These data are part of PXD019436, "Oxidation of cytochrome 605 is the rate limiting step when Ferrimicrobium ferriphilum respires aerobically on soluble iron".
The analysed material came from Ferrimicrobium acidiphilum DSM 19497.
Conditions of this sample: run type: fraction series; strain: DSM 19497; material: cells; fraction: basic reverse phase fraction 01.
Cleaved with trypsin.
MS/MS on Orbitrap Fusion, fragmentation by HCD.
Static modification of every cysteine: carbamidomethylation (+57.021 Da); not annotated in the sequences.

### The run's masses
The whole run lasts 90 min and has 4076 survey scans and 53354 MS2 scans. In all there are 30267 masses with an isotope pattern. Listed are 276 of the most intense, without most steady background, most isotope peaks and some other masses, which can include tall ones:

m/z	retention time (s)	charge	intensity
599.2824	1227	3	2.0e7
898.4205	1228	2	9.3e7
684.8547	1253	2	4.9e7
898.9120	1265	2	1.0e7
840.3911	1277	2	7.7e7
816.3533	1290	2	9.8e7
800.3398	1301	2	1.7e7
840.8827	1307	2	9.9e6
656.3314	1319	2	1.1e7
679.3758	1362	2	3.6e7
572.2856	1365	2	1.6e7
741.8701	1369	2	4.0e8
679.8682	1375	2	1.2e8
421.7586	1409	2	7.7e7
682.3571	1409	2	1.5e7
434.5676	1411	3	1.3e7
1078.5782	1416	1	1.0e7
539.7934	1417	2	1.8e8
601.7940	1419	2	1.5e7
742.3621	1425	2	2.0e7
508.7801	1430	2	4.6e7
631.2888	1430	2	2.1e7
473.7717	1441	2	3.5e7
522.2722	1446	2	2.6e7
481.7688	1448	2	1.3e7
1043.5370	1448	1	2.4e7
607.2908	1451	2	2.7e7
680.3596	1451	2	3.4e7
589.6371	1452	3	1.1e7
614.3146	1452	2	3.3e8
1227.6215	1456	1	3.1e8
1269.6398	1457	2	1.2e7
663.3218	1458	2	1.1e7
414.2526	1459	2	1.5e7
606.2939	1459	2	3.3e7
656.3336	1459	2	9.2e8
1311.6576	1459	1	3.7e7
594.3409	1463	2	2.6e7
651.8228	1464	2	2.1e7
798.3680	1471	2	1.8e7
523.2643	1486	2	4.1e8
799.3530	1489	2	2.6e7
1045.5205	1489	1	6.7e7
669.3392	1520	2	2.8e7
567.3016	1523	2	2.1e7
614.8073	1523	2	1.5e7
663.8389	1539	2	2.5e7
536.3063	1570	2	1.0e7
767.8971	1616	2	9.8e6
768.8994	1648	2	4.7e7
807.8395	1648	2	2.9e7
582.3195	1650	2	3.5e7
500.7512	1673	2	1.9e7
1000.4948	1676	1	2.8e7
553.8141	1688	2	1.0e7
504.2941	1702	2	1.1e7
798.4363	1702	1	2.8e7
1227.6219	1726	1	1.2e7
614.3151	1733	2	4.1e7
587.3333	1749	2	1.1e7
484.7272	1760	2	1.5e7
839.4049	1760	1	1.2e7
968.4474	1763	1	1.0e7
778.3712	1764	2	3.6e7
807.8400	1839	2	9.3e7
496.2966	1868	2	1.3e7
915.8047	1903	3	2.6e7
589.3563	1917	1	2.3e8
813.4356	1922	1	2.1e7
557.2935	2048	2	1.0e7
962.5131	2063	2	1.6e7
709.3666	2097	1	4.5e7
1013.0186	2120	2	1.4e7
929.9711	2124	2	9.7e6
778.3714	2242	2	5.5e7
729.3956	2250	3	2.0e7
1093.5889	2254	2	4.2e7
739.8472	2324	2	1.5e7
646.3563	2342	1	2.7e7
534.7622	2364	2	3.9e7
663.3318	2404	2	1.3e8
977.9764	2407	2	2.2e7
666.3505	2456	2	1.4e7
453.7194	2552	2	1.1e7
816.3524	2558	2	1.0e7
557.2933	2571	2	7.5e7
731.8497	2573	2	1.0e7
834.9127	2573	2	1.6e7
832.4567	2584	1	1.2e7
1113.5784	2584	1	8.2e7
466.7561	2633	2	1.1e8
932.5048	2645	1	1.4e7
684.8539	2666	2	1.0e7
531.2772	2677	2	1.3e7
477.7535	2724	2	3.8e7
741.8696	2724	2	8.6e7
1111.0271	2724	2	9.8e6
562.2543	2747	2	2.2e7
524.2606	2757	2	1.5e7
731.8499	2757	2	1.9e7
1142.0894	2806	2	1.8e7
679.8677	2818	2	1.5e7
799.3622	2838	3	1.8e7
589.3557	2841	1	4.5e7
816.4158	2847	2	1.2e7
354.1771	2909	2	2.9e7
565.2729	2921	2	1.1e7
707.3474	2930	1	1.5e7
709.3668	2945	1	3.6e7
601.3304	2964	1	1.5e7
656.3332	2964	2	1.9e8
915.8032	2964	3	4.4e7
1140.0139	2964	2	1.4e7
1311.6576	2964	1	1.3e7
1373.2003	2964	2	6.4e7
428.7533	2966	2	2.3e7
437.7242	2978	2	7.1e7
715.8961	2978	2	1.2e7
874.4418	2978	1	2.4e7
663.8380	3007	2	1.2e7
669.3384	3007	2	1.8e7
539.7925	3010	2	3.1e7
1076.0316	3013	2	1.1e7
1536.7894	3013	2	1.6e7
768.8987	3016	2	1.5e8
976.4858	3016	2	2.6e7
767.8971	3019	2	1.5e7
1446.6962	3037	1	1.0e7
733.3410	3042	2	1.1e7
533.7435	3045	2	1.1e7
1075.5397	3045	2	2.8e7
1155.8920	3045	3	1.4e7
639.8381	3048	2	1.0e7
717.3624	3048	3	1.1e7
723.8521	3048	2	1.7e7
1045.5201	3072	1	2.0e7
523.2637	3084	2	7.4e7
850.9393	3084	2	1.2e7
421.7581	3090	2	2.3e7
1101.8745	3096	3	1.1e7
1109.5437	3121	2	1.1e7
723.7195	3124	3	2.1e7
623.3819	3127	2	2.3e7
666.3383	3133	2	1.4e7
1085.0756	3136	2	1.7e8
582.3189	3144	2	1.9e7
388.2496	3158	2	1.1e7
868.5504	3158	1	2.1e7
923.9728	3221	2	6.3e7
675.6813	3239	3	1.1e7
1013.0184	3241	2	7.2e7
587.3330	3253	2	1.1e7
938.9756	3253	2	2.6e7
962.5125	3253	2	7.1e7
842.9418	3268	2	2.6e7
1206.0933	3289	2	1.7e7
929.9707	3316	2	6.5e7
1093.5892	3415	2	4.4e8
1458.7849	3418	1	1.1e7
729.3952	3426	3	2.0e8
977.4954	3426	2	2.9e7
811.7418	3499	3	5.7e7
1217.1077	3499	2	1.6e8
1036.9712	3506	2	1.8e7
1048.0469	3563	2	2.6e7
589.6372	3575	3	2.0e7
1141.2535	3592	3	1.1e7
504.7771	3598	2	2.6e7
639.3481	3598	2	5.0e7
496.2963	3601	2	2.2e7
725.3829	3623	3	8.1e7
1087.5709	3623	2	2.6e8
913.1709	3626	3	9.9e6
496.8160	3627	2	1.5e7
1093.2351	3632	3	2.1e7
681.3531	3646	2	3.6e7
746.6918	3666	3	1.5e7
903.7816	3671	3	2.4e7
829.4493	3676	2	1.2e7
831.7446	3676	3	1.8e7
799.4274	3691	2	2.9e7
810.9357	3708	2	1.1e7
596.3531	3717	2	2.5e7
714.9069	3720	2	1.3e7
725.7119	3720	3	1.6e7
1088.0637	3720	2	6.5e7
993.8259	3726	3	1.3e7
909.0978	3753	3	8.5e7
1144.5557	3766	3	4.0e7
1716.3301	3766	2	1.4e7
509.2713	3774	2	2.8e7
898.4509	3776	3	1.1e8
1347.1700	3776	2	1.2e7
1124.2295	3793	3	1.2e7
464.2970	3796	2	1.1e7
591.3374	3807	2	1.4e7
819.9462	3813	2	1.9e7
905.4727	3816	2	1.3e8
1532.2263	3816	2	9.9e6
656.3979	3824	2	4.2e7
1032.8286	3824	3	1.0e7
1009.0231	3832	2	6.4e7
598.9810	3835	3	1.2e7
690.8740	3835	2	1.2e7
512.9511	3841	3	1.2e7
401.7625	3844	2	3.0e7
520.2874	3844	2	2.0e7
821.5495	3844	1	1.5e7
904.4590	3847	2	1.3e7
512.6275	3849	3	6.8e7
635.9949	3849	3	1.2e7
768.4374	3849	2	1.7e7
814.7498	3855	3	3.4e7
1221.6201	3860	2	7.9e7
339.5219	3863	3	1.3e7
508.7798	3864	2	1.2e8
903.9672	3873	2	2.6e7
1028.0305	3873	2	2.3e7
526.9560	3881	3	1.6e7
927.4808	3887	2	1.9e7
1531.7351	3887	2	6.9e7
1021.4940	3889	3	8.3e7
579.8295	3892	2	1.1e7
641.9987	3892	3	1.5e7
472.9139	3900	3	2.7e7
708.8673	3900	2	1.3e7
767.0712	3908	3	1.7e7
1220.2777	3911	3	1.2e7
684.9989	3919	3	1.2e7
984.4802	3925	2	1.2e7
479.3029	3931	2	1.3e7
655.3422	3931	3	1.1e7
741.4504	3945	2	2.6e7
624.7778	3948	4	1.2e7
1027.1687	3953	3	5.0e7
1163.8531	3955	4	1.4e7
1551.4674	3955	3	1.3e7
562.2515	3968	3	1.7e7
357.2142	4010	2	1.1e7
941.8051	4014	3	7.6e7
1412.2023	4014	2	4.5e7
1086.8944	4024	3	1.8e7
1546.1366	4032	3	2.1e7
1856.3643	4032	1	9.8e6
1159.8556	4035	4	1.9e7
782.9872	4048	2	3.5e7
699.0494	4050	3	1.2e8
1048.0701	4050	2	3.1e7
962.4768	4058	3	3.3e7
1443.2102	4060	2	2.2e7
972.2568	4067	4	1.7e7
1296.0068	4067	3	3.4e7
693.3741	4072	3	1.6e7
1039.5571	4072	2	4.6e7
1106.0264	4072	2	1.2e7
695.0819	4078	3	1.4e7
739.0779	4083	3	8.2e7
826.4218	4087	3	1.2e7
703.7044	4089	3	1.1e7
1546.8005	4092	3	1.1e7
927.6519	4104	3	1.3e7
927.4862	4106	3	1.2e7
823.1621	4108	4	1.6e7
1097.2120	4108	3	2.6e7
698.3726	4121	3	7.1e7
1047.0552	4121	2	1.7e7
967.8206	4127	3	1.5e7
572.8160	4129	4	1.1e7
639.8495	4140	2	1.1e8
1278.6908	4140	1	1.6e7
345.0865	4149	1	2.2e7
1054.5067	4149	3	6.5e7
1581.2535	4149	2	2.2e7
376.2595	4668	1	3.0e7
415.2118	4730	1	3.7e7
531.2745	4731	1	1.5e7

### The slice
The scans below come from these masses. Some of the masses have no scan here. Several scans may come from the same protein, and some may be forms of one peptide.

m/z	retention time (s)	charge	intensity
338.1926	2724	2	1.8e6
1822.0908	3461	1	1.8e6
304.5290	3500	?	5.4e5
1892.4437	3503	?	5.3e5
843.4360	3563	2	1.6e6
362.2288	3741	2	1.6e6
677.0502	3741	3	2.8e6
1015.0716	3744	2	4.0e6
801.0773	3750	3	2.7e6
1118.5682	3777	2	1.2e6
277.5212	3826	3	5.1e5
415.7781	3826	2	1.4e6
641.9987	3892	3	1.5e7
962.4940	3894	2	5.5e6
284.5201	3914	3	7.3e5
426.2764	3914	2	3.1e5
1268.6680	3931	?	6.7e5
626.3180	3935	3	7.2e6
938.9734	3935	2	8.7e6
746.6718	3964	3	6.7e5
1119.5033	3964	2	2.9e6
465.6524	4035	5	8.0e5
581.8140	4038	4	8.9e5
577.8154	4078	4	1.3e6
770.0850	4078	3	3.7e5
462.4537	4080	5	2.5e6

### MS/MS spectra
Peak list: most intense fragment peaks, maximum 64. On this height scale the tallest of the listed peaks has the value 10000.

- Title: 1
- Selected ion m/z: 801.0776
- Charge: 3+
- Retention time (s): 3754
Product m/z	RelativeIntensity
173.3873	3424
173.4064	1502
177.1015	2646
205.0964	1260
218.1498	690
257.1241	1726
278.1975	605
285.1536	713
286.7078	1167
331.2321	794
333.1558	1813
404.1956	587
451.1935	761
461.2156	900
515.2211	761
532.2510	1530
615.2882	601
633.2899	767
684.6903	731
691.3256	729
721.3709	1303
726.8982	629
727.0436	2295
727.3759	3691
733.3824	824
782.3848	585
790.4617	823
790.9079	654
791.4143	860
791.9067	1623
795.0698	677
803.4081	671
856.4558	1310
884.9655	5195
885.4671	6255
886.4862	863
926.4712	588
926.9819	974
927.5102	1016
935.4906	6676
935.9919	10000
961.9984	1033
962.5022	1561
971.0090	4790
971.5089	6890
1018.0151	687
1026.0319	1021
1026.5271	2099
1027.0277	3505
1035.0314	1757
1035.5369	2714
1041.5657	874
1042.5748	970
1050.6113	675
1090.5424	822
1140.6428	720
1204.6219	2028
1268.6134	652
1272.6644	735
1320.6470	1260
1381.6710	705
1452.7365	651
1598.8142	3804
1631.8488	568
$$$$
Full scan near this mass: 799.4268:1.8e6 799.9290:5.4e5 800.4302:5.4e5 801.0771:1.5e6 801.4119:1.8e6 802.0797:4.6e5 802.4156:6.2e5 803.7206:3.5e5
Matches: {"GFQQATGIPTEMVNHSTGTLLAK": 0.99}
Fragment ions: 177.1015: a_2, 205.0964: b_2, 218.1498: y_2, 257.1241: internal QQ, 331.2321: y_3, 333.1558: b_3, 404.1956: internal FQQ, 461.2156: b_4, 515.2211: b_5-NH3, 532.2510: b_5, 615.2882: b_6-H2O, 633.2899: b_6, 790.4617: y_8, 790.9079: y_15-H2O++, 791.4143: y_15-NH3++, 795.0698: p-H2O+++, 803.4081: b_8, 856.4558: y_16++, 884.9655: y_17++, 885.4671: y_17++ isotope, 926.4712: y_18-H2O++, 926.9819: y_18-NH3++, 927.5102: y_9, 935.4906: y_18++, 935.9919: y_18++ isotope, 961.9984: y_19-H2O++, 962.5022: y_19-NH3++, 971.0090: y_19++, 971.5089: y_19++ isotope, 1026.0319: y_20-H2O++, 1026.5271: y_20-NH3++, 1027.0277: y_20-NH3++ isotope, 1035.0314: y_20++, 1035.5369: y_20++ isotope, 1041.5657: y_10, 1042.5748: y_10 isotope, 1090.5424: y_21-NH3++, 1140.6428: y_11, 1598.8142: y_15

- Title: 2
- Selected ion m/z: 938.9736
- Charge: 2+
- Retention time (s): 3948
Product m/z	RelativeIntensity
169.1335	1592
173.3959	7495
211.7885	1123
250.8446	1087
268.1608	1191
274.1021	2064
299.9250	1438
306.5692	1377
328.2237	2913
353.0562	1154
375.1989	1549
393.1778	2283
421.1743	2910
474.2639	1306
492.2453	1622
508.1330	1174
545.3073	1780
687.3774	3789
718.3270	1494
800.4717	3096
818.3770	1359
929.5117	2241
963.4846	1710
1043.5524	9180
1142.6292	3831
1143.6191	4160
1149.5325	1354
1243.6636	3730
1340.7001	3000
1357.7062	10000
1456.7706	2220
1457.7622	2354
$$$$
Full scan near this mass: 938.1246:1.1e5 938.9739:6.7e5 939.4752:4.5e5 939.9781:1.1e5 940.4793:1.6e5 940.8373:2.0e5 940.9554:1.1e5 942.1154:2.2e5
Matches: {"SADFVNTVNEIAAAVAER": 0.99}
Fragment ions: 274.1021: b_3, 375.1989: y_3, 393.1778: a_4, 421.1743: b_4, 474.2639: y_4, 545.3073: y_5, 687.3774: y_7, 800.4717: y_8, 929.5117: y_9, 1043.5524: y_10, 1142.6292: y_11, 1243.6636: y_12, 1340.7001: y_13-NH3, 1357.7062: y_13, 1456.7706: y_14, 1457.7622: y_14 isotope

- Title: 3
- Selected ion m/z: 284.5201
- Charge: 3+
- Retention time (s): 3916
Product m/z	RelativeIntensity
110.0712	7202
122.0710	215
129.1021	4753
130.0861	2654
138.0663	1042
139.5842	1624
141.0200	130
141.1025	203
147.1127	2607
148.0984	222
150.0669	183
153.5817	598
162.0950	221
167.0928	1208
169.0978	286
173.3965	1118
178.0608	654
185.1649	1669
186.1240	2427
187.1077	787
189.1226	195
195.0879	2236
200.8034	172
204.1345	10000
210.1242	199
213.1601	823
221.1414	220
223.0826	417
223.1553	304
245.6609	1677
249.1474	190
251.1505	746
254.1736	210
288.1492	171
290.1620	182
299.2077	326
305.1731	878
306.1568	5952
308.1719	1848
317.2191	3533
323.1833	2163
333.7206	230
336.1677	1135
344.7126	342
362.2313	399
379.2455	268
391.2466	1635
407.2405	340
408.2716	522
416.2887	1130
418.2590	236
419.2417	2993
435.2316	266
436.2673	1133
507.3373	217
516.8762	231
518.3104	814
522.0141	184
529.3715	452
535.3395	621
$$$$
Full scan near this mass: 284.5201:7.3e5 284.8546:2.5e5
Matches: {"KGHLVIGK": 0.99}
Fragment ions: 110.0712: immonium H, 129.1021: y_1-H2O, 130.0861: y_1-NH3, 147.1127: y_1, 153.5817: b_3-NH3++, 162.0950: b_3++, 167.0928: internal GH-CO, 169.0978: b_2-NH3, 185.1649: internal LV-CO, 186.1240: b_2, 187.1077: y_2-NH3, 195.0879: internal GH, 204.1345: y_2, 210.1242: b_4-NH3++, 213.1601: internal LV, 223.1553: internal HL-CO, 251.1505: internal HL, 299.2077: y_3-H2O, 305.1731: b_3-H2O, 306.1568: b_3-NH3, 308.1719: internal GHL, 317.2191: y_3, 323.1833: b_3, 333.7206: y_6++, 344.7126: b_7-NH3++, 362.2313: y_7++, 407.2405: internal GHLV, 408.2716: a_4, 416.2887: y_4, 418.2590: b_4-H2O, 419.2417: b_4-NH3, 436.2673: b_4, 507.3373: a_5, 518.3104: b_5-NH3, 529.3715: y_5, 535.3395: b_5

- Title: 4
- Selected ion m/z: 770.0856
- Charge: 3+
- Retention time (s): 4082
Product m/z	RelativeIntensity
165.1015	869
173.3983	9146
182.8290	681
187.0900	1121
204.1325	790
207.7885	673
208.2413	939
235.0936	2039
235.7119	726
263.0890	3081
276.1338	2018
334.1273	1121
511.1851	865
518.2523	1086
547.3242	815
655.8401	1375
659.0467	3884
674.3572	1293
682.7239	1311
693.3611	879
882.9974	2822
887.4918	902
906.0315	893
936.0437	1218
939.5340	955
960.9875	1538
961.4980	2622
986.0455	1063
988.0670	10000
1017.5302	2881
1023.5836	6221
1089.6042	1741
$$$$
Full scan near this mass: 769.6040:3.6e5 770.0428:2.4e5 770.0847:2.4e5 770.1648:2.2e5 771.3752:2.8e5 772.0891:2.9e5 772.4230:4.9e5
Matches: {"MMAPILDEIAEDKKGHLVIGK": 0.90}
Fragment ions: 204.1325: y_2, 235.0936: a_2, 263.0890: b_2, 334.1273: b_3, 659.0467: y_18+++, 682.7239: y_19+++, 882.9974: y_16++, 939.5340: y_17++, 988.0670: y_18++, 1023.5836: y_19++

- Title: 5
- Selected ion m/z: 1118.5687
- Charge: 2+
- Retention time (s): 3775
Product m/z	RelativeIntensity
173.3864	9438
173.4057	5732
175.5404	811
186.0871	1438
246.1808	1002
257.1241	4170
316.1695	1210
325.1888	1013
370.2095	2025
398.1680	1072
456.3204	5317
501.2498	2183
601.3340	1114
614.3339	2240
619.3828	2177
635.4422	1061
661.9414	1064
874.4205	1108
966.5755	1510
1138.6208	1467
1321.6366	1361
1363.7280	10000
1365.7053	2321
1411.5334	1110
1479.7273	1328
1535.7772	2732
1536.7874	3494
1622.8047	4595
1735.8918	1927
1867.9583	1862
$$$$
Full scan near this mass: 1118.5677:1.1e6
Matches: {"GQALMLSGDPQGDSLFYPIVK": 0.99}
Fragment ions: 186.0871: b_2, 246.1808: y_2, 257.1241: b_3, 316.1695: internal ALM, 370.2095: b_4, 398.1680: internal GDPQ, 456.3204: y_4, 501.2498: b_5, 614.3339: b_6, 619.3828: y_5, 966.5755: y_8, 1138.6208: y_10, 1363.7280: y_12, 1535.7772: y_14, 1536.7874: y_14 isotope, 1622.8047: y_15, 1735.8918: y_16

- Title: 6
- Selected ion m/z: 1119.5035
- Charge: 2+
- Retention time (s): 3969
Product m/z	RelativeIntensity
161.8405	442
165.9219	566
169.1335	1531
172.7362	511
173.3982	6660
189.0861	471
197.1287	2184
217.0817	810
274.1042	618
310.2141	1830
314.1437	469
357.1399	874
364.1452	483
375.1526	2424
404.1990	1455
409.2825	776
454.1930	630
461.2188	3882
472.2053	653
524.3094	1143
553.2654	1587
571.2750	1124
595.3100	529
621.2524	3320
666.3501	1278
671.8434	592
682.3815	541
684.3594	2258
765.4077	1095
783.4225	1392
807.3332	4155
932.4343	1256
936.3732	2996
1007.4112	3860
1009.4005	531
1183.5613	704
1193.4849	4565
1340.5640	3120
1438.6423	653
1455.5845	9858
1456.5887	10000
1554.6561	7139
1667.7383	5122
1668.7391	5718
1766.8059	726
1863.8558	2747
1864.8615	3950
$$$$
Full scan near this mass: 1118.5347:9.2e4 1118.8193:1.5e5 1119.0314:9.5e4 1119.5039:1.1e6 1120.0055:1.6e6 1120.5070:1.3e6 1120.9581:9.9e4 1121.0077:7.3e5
Matches: {"ASDTPVLVDFWAEWCGPCK": 0.99}
Fragment ions: 169.1335: internal PV-CO, 189.0861: internal DT-CO, 197.1287: internal PV, 217.0817: internal DT, 274.1042: b_3, 310.2141: internal PVL, 357.1399: b_4-H2O, 375.1526: b_4, 404.1990: y_3, 409.2825: internal PVLV, 454.1930: b_5-H2O, 461.2188: y_4, 472.2053: b_5, 524.3094: internal PVLVD, 553.2654: b_6-H2O, 571.2750: b_6, 621.2524: y_5, 666.3501: b_7-H2O, 684.3594: b_7, 783.4225: b_8, 807.3332: y_6, 932.4343: y_15++, 936.3732: y_7, 1007.4112: y_8, 1193.4849: y_9, 1340.5640: y_10, 1455.5845: y_11, 1456.5887: y_11 isotope, 1554.6561: y_12, 1667.7383: y_13, 1668.7391: y_13 isotope, 1766.8059: y_14, 1863.8558: y_15, 1864.8615: y_15 isotope

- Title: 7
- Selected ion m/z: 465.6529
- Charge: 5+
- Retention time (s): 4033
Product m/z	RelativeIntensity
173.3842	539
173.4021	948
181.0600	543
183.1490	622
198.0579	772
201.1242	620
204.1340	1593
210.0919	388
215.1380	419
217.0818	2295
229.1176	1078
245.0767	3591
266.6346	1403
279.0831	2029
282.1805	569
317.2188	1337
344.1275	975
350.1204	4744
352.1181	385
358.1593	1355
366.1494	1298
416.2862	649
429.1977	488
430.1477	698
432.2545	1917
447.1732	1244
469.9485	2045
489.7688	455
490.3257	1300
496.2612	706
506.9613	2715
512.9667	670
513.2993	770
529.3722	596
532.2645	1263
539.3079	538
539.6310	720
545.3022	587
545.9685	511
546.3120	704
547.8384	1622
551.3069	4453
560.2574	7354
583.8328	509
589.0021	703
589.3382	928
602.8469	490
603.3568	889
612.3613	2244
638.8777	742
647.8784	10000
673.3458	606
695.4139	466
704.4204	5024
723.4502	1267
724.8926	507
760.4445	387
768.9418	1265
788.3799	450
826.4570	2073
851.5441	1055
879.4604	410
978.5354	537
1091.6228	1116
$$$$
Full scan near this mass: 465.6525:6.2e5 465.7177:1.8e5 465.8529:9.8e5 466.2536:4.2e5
Compared with scan 4, this peptide measures about 15.99 Da heavier. Recurring here: that scan's y_2. Moved by the same mass: scan 4's b_2 to 279.0831, b_3 to 350.1204.
Matches: {"M[Oxidation]MAPILDEIAEDKKGHLVIGK": 0.80, "MM[Oxidation]APILDEIAEDKKGHLVIGK": 0.20}
Fragment ions, taking the likeliest candidate: 201.1242: internal LD-CO, 204.1340: y_2, 217.0818: internal DE-CO, 229.1176: internal LD, 245.0767: internal DE, 279.0831: b_2, 282.1805: internal API, 317.2188: y_3, 350.1204: b_3, 358.1593: internal LDE, 416.2862: y_4, 429.1977: internal DEIA, 432.2545: y_12+++, 447.1732: b_4, 469.9485: y_13+++, 490.3257: y_9++, 496.2612: b_5-CH4SO, 512.9667: y_14+++, 513.2993: y_14+++ isotope, 529.3722: y_5, 532.2645: a_5, 547.8384: y_10++, 551.3069: y_15+++, 560.2574: b_5, 589.0021: y_16+++, 589.3382: y_16+++ isotope, 603.3568: y_11-H2O++, 612.3613: y_11++, 638.8777: y_12-H2O++, 647.8784: y_12++, 673.3458: b_6, 695.4139: y_13-H2O++, 704.4204: y_13++, 723.4502: y_7, 768.9418: y_14++, 826.4570: y_15++, 851.5441: y_8

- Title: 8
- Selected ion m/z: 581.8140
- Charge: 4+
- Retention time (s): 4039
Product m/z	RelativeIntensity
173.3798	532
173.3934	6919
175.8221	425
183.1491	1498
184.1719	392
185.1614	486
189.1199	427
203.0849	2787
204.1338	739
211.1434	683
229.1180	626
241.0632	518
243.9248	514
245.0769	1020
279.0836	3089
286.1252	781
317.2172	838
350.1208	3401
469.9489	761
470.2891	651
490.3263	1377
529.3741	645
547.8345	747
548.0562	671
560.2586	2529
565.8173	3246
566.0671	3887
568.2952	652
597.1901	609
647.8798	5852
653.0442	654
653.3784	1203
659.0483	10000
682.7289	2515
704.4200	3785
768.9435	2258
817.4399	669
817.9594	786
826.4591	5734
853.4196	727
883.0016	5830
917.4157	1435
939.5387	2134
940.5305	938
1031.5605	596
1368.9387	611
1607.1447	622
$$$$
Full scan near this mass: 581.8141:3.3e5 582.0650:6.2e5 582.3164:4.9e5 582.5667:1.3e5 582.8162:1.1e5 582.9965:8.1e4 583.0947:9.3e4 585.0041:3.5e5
Compared with scan 4, this peptide measures about 15.99 Da heavier. The peaks in common include scan 4's y_2, y_16++, y_17++, y_18+++ and y_19+++. Moved by the same mass: that scan's b_2 to 279.0836, b_3 to 350.1208.
Matches: {"M[Oxidation]MAPILDEIAEDKKGHLVIGK": 0.65, "MM[Oxidation]APILDEIAEDKKGHLVIGK": 0.35}
Fragment ions, taking the likeliest candidate: 183.1491: internal PI-CO, 203.0849: internal MA, 204.1338: y_2, 211.1434: internal PI, 229.1180: internal LD, 245.0769: internal DE, 279.0836: b_2, 286.1252: b_3-CH4SO, 317.2172: y_3, 350.1208: b_3, 469.9489: y_13+++, 490.3263: y_9++, 529.3741: y_5, 547.8345: y_10++, 560.2586: b_5, 565.8173: p-CH4SO++++, 566.0671: p-CH4SO++++ isotope, 568.2952: internal PILDE, 647.8798: y_12++, 659.0483: y_18+++, 682.7289: y_19+++, 704.4200: y_13++, 768.9435: y_14++, 817.4399: y_15-H2O++, 826.4591: y_15++, 853.4196: b_8-CH4SO, 883.0016: y_16++, 917.4157: b_8, 939.5387: y_17++

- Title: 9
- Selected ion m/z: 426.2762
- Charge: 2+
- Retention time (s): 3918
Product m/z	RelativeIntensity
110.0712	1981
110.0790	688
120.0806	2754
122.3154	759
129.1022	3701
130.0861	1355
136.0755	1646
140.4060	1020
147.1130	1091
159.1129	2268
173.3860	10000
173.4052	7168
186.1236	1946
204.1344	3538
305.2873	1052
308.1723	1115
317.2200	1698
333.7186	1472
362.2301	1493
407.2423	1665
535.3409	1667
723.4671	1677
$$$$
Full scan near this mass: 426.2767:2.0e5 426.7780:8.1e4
The same neutral mass as scan 3, at another charge and at about the same time. Shared peaks include that scan's b_2, b_5, y_1, y_2, y_3, y_6++ and y_7++.
Matches: {"KGHLVIGK": 0.99}
Fragment ions: 110.0712: immonium H, 129.1022: y_1-H2O, 130.0861: y_1-NH3, 147.1130: y_1, 186.1236: b_2, 204.1344: y_2, 308.1723: internal GHL, 317.2200: y_3, 333.7186: y_6++, 362.2301: y_7++, 407.2423: internal GHLV, 535.3409: b_5

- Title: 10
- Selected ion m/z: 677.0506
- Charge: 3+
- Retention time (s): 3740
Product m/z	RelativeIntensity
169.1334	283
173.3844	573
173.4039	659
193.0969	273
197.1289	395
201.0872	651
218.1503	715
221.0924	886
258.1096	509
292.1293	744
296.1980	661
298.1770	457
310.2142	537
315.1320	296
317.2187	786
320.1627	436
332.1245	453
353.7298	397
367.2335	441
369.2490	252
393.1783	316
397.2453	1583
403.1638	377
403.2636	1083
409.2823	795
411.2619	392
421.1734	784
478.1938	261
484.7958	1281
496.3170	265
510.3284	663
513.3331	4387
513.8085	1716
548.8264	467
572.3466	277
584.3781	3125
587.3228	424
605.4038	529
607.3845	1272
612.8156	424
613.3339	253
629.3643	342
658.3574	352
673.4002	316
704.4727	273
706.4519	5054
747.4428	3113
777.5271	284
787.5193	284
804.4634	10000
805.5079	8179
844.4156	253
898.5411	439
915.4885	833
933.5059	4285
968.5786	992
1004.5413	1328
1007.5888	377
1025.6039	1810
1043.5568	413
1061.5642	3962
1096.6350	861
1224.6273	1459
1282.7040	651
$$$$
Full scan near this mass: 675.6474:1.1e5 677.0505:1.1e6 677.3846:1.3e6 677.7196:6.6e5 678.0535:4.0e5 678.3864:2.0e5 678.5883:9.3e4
Matches: {"TPVVPLVVYGAEGYAPVVAK": 0.98}
Fragment ions: 169.1334: internal PV-CO, 193.0969: internal YG-CO, 197.1289: internal PV, 201.0872: internal AE, 218.1503: y_2, 221.0924: internal YG, 258.1096: internal GAE, 292.1293: internal YGA, 296.1980: internal PVV, 298.1770: b_3, 310.2142: internal VPL, 315.1320: internal GAEG, 317.2187: y_3, 320.1627: internal VYG, 367.2335: internal APVV, 369.2490: a_4, 397.2453: b_4, 409.2823: internal VVPL, 421.1734: internal YGAE, 496.3170: y_5-NH3, 572.3466: internal PLVVY, 584.3781: y_6, 605.4038: internal PVVPLV, 607.3845: b_6, 612.8156: y_12++, 629.3643: internal PLVVYG, 706.4519: b_7, 747.4428: y_7, 804.4634: y_8, 915.4885: y_9-H2O, 933.5059: y_9, 968.5786: b_9, 1004.5413: y_10, 1007.5888: b_10-H2O, 1025.6039: b_10, 1043.5568: y_11-H2O, 1061.5642: y_11, 1096.6350: b_11, 1224.6273: y_12, 1282.7040: b_13

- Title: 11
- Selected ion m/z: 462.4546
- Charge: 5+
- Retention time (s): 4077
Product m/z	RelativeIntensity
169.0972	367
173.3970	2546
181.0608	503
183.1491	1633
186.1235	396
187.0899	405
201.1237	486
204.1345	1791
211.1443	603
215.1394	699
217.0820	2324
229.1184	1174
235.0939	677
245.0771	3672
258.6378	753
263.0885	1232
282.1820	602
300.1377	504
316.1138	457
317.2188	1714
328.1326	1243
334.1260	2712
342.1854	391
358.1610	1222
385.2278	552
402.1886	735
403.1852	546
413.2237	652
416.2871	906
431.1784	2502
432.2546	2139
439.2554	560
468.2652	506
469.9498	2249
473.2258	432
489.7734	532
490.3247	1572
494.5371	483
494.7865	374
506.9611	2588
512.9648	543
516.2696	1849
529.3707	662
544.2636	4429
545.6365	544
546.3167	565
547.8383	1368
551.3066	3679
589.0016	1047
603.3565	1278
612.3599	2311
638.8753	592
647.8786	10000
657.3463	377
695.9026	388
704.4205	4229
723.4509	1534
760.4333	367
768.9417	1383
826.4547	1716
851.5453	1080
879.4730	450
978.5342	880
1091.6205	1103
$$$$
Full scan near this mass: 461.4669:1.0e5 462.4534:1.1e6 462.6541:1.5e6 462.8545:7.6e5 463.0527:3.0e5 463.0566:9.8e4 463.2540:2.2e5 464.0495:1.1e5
Same neutral mass as scan 4, in a different charge state and at about the same time. Recurring here: that scan's b_2, b_3 and y_2.
Matches: {"MMAPILDEIAEDKKGHLVIGK": 0.99}
Fragment ions: 169.0972: internal AP, 183.1491: internal PI-CO, 186.1235: y_2-H2O, 201.1237: internal LD-CO, 204.1345: y_2, 211.1443: internal PI, 229.1184: internal LD, 235.0939: a_2, 245.0771: b_2-H2O, 263.0885: b_2, 282.1820: internal API, 300.1377: internal MAP, 316.1138: b_3-H2O, 317.2188: y_3, 334.1260: b_3, 358.1610: internal LDE, 403.1852: a_4, 413.2237: internal MAPI, 416.2871: y_4, 431.1784: b_4, 432.2546: y_12+++, 439.2554: internal PILD, 469.9498: y_13+++, 490.3247: y_9++, 512.9648: y_14+++, 516.2696: a_5, 529.3707: y_5, 544.2636: b_5, 547.8383: y_10++, 551.3066: y_15+++, 589.0016: y_16+++, 603.3565: y_11-H2O++, 612.3599: y_11++, 638.8753: y_12-H2O++, 647.8786: y_12++, 657.3463: b_6, 695.9026: y_13-NH3++, 704.4205: y_13++, 723.4509: y_7, 760.4333: y_14-NH3++, 768.9417: y_14++, 826.4547: y_15++, 851.5453: y_8

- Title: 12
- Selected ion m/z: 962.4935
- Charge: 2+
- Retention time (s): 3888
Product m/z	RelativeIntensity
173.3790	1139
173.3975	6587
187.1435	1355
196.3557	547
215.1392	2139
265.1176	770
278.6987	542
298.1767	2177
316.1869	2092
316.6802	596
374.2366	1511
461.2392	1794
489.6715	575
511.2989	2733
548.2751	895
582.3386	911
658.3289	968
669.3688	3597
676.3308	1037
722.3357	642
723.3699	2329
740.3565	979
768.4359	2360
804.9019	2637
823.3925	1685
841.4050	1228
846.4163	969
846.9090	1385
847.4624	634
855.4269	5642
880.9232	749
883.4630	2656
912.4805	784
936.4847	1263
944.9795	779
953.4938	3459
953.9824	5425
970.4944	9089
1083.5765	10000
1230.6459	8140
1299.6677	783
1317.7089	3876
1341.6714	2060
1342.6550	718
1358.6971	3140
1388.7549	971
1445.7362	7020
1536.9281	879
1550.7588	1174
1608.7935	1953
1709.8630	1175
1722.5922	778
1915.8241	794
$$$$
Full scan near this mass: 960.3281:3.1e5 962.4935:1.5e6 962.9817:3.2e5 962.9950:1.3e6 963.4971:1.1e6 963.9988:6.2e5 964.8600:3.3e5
Matches: {"TLTYSQFLSDVSAHNIK": 0.99}
Fragment ions: 187.1435: a_2, 215.1392: b_2, 265.1176: internal TY, 298.1767: b_3-H2O, 316.1869: b_3, 374.2366: y_3, 461.2392: b_4-H2O, 511.2989: y_4, 548.2751: b_5-H2O, 582.3386: y_5, 669.3688: y_6, 676.3308: b_6-H2O, 723.3699: y_13++, 768.4359: y_7, 804.9019: y_14++, 823.3925: b_7-H2O, 841.4050: b_7, 846.4163: y_15-H2O++, 846.9090: y_15-NH3++, 855.4269: y_15++, 880.9232: b_16-NH3++, 883.4630: y_8, 936.4847: b_8-H2O, 953.4938: p-H2O++, 953.9824: p-NH3++, 970.4944: y_9, 1083.5765: y_10, 1230.6459: y_11, 1341.6714: y_12-NH3, 1342.6550: b_12, 1358.6971: y_12, 1445.7362: y_13, 1550.7588: b_14, 1608.7935: y_14, 1709.8630: y_15

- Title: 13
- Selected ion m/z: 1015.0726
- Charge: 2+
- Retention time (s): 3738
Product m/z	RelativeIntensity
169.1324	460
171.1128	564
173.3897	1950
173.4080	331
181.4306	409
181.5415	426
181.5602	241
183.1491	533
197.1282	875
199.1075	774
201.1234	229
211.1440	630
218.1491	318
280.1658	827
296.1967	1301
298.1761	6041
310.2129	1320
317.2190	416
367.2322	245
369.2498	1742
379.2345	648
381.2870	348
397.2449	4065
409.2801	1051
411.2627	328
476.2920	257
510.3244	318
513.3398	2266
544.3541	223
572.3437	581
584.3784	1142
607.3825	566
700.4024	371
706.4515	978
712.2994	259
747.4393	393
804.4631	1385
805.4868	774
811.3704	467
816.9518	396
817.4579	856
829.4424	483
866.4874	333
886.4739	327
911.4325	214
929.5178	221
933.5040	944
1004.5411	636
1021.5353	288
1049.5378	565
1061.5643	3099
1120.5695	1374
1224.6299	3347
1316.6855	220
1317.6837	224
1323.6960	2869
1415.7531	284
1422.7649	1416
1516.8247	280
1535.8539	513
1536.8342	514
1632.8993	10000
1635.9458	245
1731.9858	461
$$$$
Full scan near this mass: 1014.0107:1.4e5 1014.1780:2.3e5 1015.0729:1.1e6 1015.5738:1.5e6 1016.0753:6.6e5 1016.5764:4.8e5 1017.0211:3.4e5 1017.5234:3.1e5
The same neutral mass as scan 10, at another charge and at about the same time. Shared peaks include scan 10's y_3, y_6, y_7, y_8, y_9, y_10, y_11 and y_12.
Matches: {"TPVVPLVVYGAEGYAPVVAK": 0.99}
Fragment ions: 169.1324: internal PV-CO, 171.1128: a_2, 183.1491: internal PL-CO, 197.1282: internal PV, 199.1075: b_2, 201.1234: y_2-NH3, 211.1440: internal PL, 218.1491: y_2, 280.1658: b_3-H2O, 296.1967: internal PVV, 298.1761: b_3, 310.2129: internal VPL, 317.2190: y_3, 367.2322: internal APVV, 369.2498: a_4, 379.2345: b_4-H2O, 397.2449: b_4, 409.2801: internal VVPL, 476.2920: b_5-H2O, 513.3398: y_5, 572.3437: internal PLVVY, 584.3784: y_6, 607.3825: b_6, 706.4515: b_7, 747.4393: y_7, 804.4631: y_8, 816.9518: y_16++, 866.4874: y_17++, 933.5040: y_9, 1004.5411: y_10, 1061.5643: y_11, 1224.6299: y_12, 1323.6960: y_13, 1422.7649: y_14, 1535.8539: y_15, 1632.8993: y_16

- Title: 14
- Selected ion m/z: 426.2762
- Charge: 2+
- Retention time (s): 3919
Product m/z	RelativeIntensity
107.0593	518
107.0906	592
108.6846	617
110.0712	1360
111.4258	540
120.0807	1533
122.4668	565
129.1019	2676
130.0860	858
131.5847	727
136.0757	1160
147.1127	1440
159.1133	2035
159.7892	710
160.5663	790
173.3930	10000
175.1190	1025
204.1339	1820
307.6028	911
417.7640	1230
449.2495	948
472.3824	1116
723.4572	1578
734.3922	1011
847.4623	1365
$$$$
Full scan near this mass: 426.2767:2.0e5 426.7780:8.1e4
Matches: {"KGHLVIGK": 0.90}
Fragment ions: 110.0712: immonium H, 129.1019: y_1-H2O, 130.0860: y_1-NH3, 147.1127: y_1, 204.1339: y_2, 417.7640: p-NH3++, 723.4572: y_7

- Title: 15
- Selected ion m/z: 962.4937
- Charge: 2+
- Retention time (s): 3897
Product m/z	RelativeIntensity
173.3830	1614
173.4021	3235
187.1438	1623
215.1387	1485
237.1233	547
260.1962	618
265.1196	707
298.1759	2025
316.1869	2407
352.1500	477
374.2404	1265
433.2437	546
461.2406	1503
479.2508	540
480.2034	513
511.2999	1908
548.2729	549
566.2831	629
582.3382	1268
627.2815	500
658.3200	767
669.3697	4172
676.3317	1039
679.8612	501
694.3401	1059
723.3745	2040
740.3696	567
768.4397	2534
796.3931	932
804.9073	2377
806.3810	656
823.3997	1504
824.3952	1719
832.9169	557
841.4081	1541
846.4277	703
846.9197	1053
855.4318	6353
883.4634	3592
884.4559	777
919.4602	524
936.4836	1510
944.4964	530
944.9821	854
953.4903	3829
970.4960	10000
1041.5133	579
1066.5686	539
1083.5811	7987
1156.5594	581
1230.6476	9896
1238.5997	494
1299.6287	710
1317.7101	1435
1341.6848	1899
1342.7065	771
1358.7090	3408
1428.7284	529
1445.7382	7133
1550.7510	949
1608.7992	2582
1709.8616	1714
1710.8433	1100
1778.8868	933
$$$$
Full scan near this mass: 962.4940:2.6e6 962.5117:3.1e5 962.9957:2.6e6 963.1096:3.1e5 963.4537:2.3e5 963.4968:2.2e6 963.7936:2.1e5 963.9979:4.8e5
The same precursor as scan 12 and at about the same time. Recurring here: scan 12's y_11, y_12, y_13, y_13++, y_14, y_14++, y_15 and y_15++.
Matches: {"TLTYSQFLSDVSAHNIK": 0.99}
Fragment ions: 187.1438: a_2, 215.1387: b_2, 237.1233: internal TY-CO, 260.1962: y_2, 265.1196: internal TY, 298.1759: b_3-H2O, 316.1869: b_3, 352.1500: internal TYS, 374.2404: y_3, 461.2406: b_4-H2O, 479.2508: b_4, 511.2999: y_4, 548.2729: b_5-H2O, 566.2831: b_5, 582.3382: y_5, 669.3697: y_6, 676.3317: b_6-H2O, 679.8612: y_12++, 694.3401: b_6, 723.3745: y_13++, 768.4397: y_7, 796.3931: y_14-NH3++, 804.9073: y_14++, 823.3997: b_7-H2O, 841.4081: b_7, 846.4277: y_15-H2O++, 846.9197: y_15-NH3++, 855.4318: y_15++, 883.4634: y_8, 936.4836: b_8-H2O, 953.4903: p-H2O++, 970.4960: y_9, 1083.5811: y_10, 1156.5594: b_10, 1230.6476: y_11, 1238.5997: b_11-NH3, 1341.6848: y_12-NH3, 1358.7090: y_12, 1428.7284: y_13-NH3, 1445.7382: y_13, 1550.7510: b_14, 1608.7992: y_14, 1709.8616: y_15

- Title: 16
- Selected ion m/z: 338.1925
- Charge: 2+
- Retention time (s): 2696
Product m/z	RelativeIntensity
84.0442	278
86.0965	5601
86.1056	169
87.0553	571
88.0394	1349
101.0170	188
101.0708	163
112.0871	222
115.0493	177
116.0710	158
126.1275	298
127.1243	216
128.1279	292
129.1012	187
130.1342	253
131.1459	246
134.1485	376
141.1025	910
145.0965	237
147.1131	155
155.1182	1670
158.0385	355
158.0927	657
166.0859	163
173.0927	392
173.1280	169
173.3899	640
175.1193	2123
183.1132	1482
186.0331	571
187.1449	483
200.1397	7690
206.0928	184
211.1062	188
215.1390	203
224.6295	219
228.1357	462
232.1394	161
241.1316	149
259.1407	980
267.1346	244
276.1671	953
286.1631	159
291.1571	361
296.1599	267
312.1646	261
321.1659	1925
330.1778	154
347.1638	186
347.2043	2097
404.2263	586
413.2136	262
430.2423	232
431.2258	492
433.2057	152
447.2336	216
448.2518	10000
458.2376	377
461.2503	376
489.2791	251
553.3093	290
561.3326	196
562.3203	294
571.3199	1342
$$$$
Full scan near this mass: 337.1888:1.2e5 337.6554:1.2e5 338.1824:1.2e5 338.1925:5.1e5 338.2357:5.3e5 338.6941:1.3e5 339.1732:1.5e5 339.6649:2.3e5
Matches: unidentified

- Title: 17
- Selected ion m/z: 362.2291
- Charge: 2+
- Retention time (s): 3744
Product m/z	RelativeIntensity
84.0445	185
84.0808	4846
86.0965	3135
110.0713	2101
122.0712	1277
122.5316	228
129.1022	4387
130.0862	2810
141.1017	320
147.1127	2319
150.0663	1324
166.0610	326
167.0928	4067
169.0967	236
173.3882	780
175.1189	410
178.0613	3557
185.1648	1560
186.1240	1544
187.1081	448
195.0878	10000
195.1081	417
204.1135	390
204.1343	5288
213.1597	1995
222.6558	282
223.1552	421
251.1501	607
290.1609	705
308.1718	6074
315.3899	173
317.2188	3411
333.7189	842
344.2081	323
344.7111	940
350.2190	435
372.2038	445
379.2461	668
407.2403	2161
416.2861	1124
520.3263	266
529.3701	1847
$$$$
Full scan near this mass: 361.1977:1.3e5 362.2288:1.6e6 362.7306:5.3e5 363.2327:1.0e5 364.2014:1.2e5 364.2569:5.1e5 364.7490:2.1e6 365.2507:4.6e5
Compared with scan 9, the neutral mass is about 128.09 Da lighter. Recurring here: that scan's y_1, y_2, y_3 and y_6++. Shifted by that mass: that scan's b_5 to 407.2403 (b_4 here).
Matches: {"GHLVIGK": 0.99}
Fragment ions: 84.0808: immonium K-NH3, 86.0965: immonium L/I, 110.0713: immonium H, 129.1022: y_1-H2O, 130.0862: y_1-NH3, 147.1127: y_1, 167.0928: a_2, 185.1648: internal LV-CO, 186.1240: y_2-H2O, 187.1081: y_2-NH3, 195.0878: b_2, 204.1343: y_2, 213.1597: internal LV, 223.1552: internal HL-CO, 251.1501: internal HL, 290.1609: b_3-H2O, 308.1718: b_3, 317.2188: y_3, 333.7189: y_6++, 350.2190: internal HLV, 379.2461: a_4, 407.2403: b_4, 416.2861: y_4, 520.3263: b_5, 529.3701: y_5

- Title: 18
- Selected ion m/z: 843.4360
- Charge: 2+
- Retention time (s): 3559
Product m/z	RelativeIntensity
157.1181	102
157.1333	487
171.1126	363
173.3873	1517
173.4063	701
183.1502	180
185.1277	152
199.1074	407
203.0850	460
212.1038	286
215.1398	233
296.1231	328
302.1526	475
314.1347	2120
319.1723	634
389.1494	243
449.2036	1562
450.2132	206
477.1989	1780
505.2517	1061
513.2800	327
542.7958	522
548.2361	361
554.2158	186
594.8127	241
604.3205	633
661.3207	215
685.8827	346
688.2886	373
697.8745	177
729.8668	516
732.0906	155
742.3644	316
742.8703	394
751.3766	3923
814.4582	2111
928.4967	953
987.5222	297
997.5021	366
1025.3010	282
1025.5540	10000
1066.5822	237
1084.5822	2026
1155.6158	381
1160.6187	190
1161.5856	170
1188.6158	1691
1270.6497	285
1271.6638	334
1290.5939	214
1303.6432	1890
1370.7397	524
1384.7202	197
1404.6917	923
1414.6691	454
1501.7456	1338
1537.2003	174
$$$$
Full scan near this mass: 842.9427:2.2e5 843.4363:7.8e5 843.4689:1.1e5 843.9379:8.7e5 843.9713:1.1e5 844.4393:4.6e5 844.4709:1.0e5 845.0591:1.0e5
Matches: {"AIPTDYPNPIVWGSR": 0.99}
Fragment ions: 157.1333: a_2, 171.1126: internal PT-CO, 185.1277: b_2, 199.1074: internal PT, 212.1038: internal PN, 296.1231: internal PTD-H2O, 314.1347: internal PTD, 319.1723: y_3, 477.1989: internal PTDY, 505.2517: y_4, 513.2800: y_9++, 594.8127: y_10++, 604.3205: y_5, 661.3207: b_6, 742.3644: y_13-H2O++, 742.8703: y_13-H2O++ isotope, 751.3766: y_13++, 814.4582: y_7, 928.4967: y_8, 1025.5540: y_9, 1188.6158: y_10, 1303.6432: y_11, 1404.6917: y_12, 1501.7456: y_13
Apparently also in the isolation window: MAVLDAPPGMSVQQIK (2+), giving 203.0850: b_2, 302.1526: b_3, 1084.5822: y_10, 1155.6158: y_11, 1270.6497: y_12

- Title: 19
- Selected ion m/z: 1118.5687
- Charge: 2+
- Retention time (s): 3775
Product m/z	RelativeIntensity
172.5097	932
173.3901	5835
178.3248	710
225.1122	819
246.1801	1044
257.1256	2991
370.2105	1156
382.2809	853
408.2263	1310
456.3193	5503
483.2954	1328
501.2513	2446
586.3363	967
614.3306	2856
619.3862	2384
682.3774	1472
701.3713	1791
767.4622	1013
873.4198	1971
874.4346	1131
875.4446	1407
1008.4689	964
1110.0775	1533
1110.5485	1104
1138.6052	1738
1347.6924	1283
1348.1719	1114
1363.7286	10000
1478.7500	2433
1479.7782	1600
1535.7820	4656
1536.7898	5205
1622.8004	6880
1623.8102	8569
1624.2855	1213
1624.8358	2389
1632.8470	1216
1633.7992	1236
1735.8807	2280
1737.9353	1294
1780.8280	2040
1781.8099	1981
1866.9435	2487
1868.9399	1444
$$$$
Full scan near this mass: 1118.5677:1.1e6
Same precursor as scan 5 and at about the same time. Recurring here: that scan's y_2, y_4, y_5, y_10, y_12, y_14, y_15 and y_16.
Matches: {"GQALMLSGDPQGDSLFYPIVK": 0.99}
Fragment ions: 246.1801: y_2, 257.1256: b_3, 370.2105: b_4, 456.3193: y_4, 501.2513: b_5, 586.3363: a_6, 614.3306: b_6, 619.3862: y_5, 682.3774: y_12++, 701.3713: b_7, 873.4198: b_9, 1110.0775: p-NH3++, 1138.6052: y_10, 1363.7286: y_12, 1478.7500: y_13, 1535.7820: y_14, 1536.7898: y_14 isotope, 1622.8004: y_15, 1623.8102: y_15 isotope, 1735.8807: y_16, 1780.8280: b_17, 1866.9435: y_17

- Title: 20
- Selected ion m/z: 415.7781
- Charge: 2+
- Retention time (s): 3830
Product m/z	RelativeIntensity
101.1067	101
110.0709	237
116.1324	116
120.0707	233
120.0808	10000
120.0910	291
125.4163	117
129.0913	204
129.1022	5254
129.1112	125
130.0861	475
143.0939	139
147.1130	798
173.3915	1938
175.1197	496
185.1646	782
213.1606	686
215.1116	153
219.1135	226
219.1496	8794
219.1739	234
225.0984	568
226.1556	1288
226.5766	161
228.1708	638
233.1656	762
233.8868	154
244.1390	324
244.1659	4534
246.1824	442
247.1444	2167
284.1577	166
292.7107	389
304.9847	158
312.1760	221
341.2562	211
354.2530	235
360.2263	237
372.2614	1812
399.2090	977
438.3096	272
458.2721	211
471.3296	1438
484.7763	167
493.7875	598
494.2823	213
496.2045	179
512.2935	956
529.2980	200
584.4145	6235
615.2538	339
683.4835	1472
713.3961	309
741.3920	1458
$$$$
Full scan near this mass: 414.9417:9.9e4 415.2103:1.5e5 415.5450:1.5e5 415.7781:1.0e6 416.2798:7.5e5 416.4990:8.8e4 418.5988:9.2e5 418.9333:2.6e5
Matches: {"FVLVKPK": 0.99}
Fragment ions: 101.1067: immonium K, 120.0808: immonium F, 129.1022: y_1-H2O, 130.0861: y_1-NH3, 147.1130: y_1, 185.1646: internal VL-CO, 213.1606: internal VL, 219.1496: a_2, 226.1556: y_2-H2O, 228.1708: internal VK, 244.1659: y_2, 247.1444: b_2, 292.7107: y_5++, 341.2562: internal LVK, 354.2530: y_3-H2O, 360.2263: b_3, 372.2614: y_3, 438.3096: internal LVKP, 471.3296: y_4, 584.4145: y_5, 683.4835: y_6

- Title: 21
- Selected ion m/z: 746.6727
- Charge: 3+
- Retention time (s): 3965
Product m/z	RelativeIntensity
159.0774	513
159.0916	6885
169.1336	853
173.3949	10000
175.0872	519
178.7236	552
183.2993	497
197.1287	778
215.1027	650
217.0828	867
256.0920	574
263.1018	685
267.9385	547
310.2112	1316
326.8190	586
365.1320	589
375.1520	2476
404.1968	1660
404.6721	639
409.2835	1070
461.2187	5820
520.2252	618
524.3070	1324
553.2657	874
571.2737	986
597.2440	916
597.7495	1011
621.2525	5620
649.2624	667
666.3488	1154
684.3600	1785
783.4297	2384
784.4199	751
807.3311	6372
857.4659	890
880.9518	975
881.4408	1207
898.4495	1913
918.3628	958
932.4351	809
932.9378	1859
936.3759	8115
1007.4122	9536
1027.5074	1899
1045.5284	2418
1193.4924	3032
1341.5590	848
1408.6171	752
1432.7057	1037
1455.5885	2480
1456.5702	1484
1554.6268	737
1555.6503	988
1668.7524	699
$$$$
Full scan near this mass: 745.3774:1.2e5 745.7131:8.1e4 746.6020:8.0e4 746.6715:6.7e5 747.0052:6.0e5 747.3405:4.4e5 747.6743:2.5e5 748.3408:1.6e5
The same neutral mass as scan 6, in a different charge state and at about the same time. The peaks in common include scan 6's y_4, y_5, y_6, y_7, y_8, y_9, y_11 and y_15++.
Matches: {"ASDTPVLVDFWAEWCGPCK": 0.99}
Fragment ions: 159.0774: b_2, 159.0916: immonium W, 169.1336: internal PV-CO, 197.1287: internal PV, 215.1027: internal VD, 217.0828: internal DT, 256.0920: b_3-H2O, 263.1018: internal DF, 310.2112: internal PVL, 375.1520: b_4, 404.1968: y_3, 409.2835: internal PVLV, 461.2187: y_4, 520.2252: internal DFWA, 524.3070: internal PVLVD, 553.2657: b_6-H2O, 571.2737: b_6, 597.2440: y_9++, 597.7495: y_9++ isotope, 621.2525: y_5, 666.3488: b_7-H2O, 684.3600: b_7, 783.4297: b_8, 807.3311: y_6, 898.4495: b_9, 918.3628: y_7-H2O, 932.4351: y_15++, 936.3759: y_7, 1007.4122: y_8, 1027.5074: b_10-H2O, 1045.5284: b_10, 1193.4924: y_9, 1455.5885: y_11

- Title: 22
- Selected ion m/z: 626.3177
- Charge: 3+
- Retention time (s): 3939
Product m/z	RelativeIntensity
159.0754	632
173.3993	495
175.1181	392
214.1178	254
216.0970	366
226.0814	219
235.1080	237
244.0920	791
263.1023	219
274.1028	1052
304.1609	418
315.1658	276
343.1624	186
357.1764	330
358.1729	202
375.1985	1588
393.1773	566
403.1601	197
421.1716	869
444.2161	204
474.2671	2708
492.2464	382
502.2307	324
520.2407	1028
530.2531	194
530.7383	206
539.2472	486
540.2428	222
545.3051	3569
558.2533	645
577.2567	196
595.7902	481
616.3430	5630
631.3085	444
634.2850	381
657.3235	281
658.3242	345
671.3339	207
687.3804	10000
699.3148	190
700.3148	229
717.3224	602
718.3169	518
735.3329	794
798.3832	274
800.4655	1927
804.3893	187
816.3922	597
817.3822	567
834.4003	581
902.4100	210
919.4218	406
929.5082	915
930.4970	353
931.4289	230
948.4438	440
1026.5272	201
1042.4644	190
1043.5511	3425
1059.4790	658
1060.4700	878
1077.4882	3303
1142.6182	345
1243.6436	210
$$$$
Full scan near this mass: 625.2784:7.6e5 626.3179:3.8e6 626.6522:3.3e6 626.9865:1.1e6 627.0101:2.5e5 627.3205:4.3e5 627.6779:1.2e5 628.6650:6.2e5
Same neutral mass as scan 2, in a different charge state and at about the same time. Shared peaks include scan 2's y_3, y_4, y_5, y_7, y_8, y_9, y_10 and y_11.
Matches: {"SADFVNTVNEIAAAVAER": 0.99}
Fragment ions: 159.0754: b_2, 175.1181: y_1, 214.1178: internal VN, 216.0970: internal NT, 226.0814: internal NE-H2O, 235.1080: internal DF-CO, 244.0920: internal NE, 263.1023: internal DF, 274.1028: b_3, 304.1609: y_2, 315.1658: internal VNT, 343.1624: internal VNE, 357.1764: internal NEI, 358.1729: y_3-NH3, 375.1985: y_3, 393.1773: a_4, 403.1601: b_4-H2O, 421.1716: b_4, 474.2671: y_4, 492.2464: a_5, 502.2307: b_5-H2O, 520.2407: b_5, 545.3051: y_5, 616.3430: y_6, 634.2850: b_6, 687.3804: y_7, 717.3224: b_7-H2O, 735.3329: b_7, 800.4655: y_8, 816.3922: b_8-H2O, 817.3822: b_8-NH3, 834.4003: b_8, 929.5082: y_9, 948.4438: b_9, 1026.5272: y_10-NH3, 1043.5511: y_10, 1059.4790: b_10-H2O, 1060.4700: b_10-NH3, 1077.4882: b_10, 1142.6182: y_11

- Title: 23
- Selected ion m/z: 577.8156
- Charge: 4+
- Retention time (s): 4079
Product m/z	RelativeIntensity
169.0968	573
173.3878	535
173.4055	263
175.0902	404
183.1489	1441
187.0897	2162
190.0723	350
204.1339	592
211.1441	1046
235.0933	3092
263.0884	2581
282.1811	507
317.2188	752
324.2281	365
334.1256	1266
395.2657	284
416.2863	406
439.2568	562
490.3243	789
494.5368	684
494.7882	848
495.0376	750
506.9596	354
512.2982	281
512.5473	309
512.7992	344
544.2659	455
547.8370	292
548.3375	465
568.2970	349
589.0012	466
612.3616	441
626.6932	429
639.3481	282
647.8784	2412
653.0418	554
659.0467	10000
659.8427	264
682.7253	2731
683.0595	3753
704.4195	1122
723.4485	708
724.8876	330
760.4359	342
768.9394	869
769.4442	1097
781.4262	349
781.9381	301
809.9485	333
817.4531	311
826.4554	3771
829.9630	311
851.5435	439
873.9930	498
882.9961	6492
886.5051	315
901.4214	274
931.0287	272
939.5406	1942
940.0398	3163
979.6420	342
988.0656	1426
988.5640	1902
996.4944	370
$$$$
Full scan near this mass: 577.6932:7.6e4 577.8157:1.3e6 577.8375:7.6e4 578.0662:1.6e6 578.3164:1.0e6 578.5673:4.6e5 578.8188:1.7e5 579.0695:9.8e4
The same neutral mass as scan 4, at another charge and at about the same time. The peaks in common include scan 4's b_2, b_3, y_2, y_16++, y_17++, y_18++, y_18+++ and y_19+++.
Matches: {"MMAPILDEIAEDKKGHLVIGK": 0.99}
Fragment ions: 169.0968: internal AP, 183.1489: internal PI-CO, 204.1339: y_2, 211.1441: internal PI, 235.0933: a_2, 263.0884: b_2, 282.1811: internal API, 317.2188: y_3, 324.2281: internal PIL, 334.1256: b_3, 395.2657: internal APIL, 416.2863: y_4, 439.2568: internal PILD, 490.3243: y_9++, 494.5368: y_18++++, 494.7882: y_18++++ isotope, 495.0376: y_18++++ 2nd isotope, 512.2982: y_19++++, 512.5473: y_19++++ isotope, 512.7992: y_19++++ 2nd isotope, 544.2659: b_5, 547.8370: y_10++, 568.2970: internal PILDE, 589.0012: y_16+++, 612.3616: y_11++, 626.6932: y_17+++, 647.8784: y_12++, 659.0467: y_18+++, 682.7253: y_19+++, 683.0595: y_19+++ isotope, 704.4195: y_13++, 723.4485: y_7, 768.9394: y_14++, 769.4442: y_14++ isotope, 817.4531: y_15-H2O++, 826.4554: y_15++, 851.5435: y_8, 873.9930: y_16-H2O++, 882.9961: y_16++, 901.4214: b_8, 931.0287: y_17-NH3++, 939.5406: y_17++, 940.0398: y_17++ isotope, 979.6420: y_9, 988.0656: y_18++, 988.5640: y_18++ isotope, 996.4944: b_9-H2O

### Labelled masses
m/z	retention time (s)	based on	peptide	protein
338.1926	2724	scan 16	unknown	-
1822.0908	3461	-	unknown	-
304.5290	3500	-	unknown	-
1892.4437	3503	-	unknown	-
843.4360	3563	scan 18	AIPTDYPNPIVWGSR	phnS
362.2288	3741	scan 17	GHLVIGK	trxA2
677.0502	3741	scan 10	TPVVPLVVYGAEGYAPVVAK	phnS
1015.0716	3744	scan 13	TPVVPLVVYGAEGYAPVVAK	phnS
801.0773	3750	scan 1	GFQQATGIPTEMVNHSTGTLLAK	phnS
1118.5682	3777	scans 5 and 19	GQALMLSGDPQGDSLFYPIVK	phnS
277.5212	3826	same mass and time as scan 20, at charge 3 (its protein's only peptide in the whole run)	FVLVKPK	yghB1 (rests on one peptide)
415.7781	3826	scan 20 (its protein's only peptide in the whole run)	FVLVKPK	yghB1 (rests on one peptide)
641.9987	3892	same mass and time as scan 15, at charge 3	TLTYSQFLSDVSAHNIK	ftsH1
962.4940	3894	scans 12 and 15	TLTYSQFLSDVSAHNIK	ftsH1
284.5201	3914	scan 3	KGHLVIGK	trxA2
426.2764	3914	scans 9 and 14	KGHLVIGK	trxA2
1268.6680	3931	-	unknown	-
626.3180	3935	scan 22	SADFVNTVNEIAAAVAER	tsf
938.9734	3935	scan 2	SADFVNTVNEIAAAVAER	tsf
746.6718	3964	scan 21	ASDTPVLVDFWAEWCGPCK	trxA2
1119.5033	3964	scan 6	ASDTPVLVDFWAEWCGPCK	trxA2
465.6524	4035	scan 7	M[Oxidation]MAPILDEIAEDKKGHLVIGK (site uncertain)	trxA2
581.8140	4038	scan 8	M[Oxidation]MAPILDEIAEDKKGHLVIGK (site uncertain)	trxA2
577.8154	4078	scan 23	MMAPILDEIAEDKKGHLVIGK	trxA2
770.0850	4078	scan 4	MMAPILDEIAEDKKGHLVIGK	trxA2
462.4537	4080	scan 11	MMAPILDEIAEDKKGHLVIGK	trxA2

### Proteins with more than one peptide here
- Scans 1, 5, 10, 13, 18 and 19: 4 peptides of Putative 2-aminoethylphosphonate-binding periplasmic protein (phnS, A0A0D8FUI5). These scans cover residues 41-83, 294-314 and 327-341 of its 355 residues.
- Scans 3, 4, 6, 7, 8, 9, 11, 14, 17, 21 and 23: 4 peptides of Thioredoxin (trxA2, A0A0D8FT52). These scans cover residues 19-58 of its 110 residues.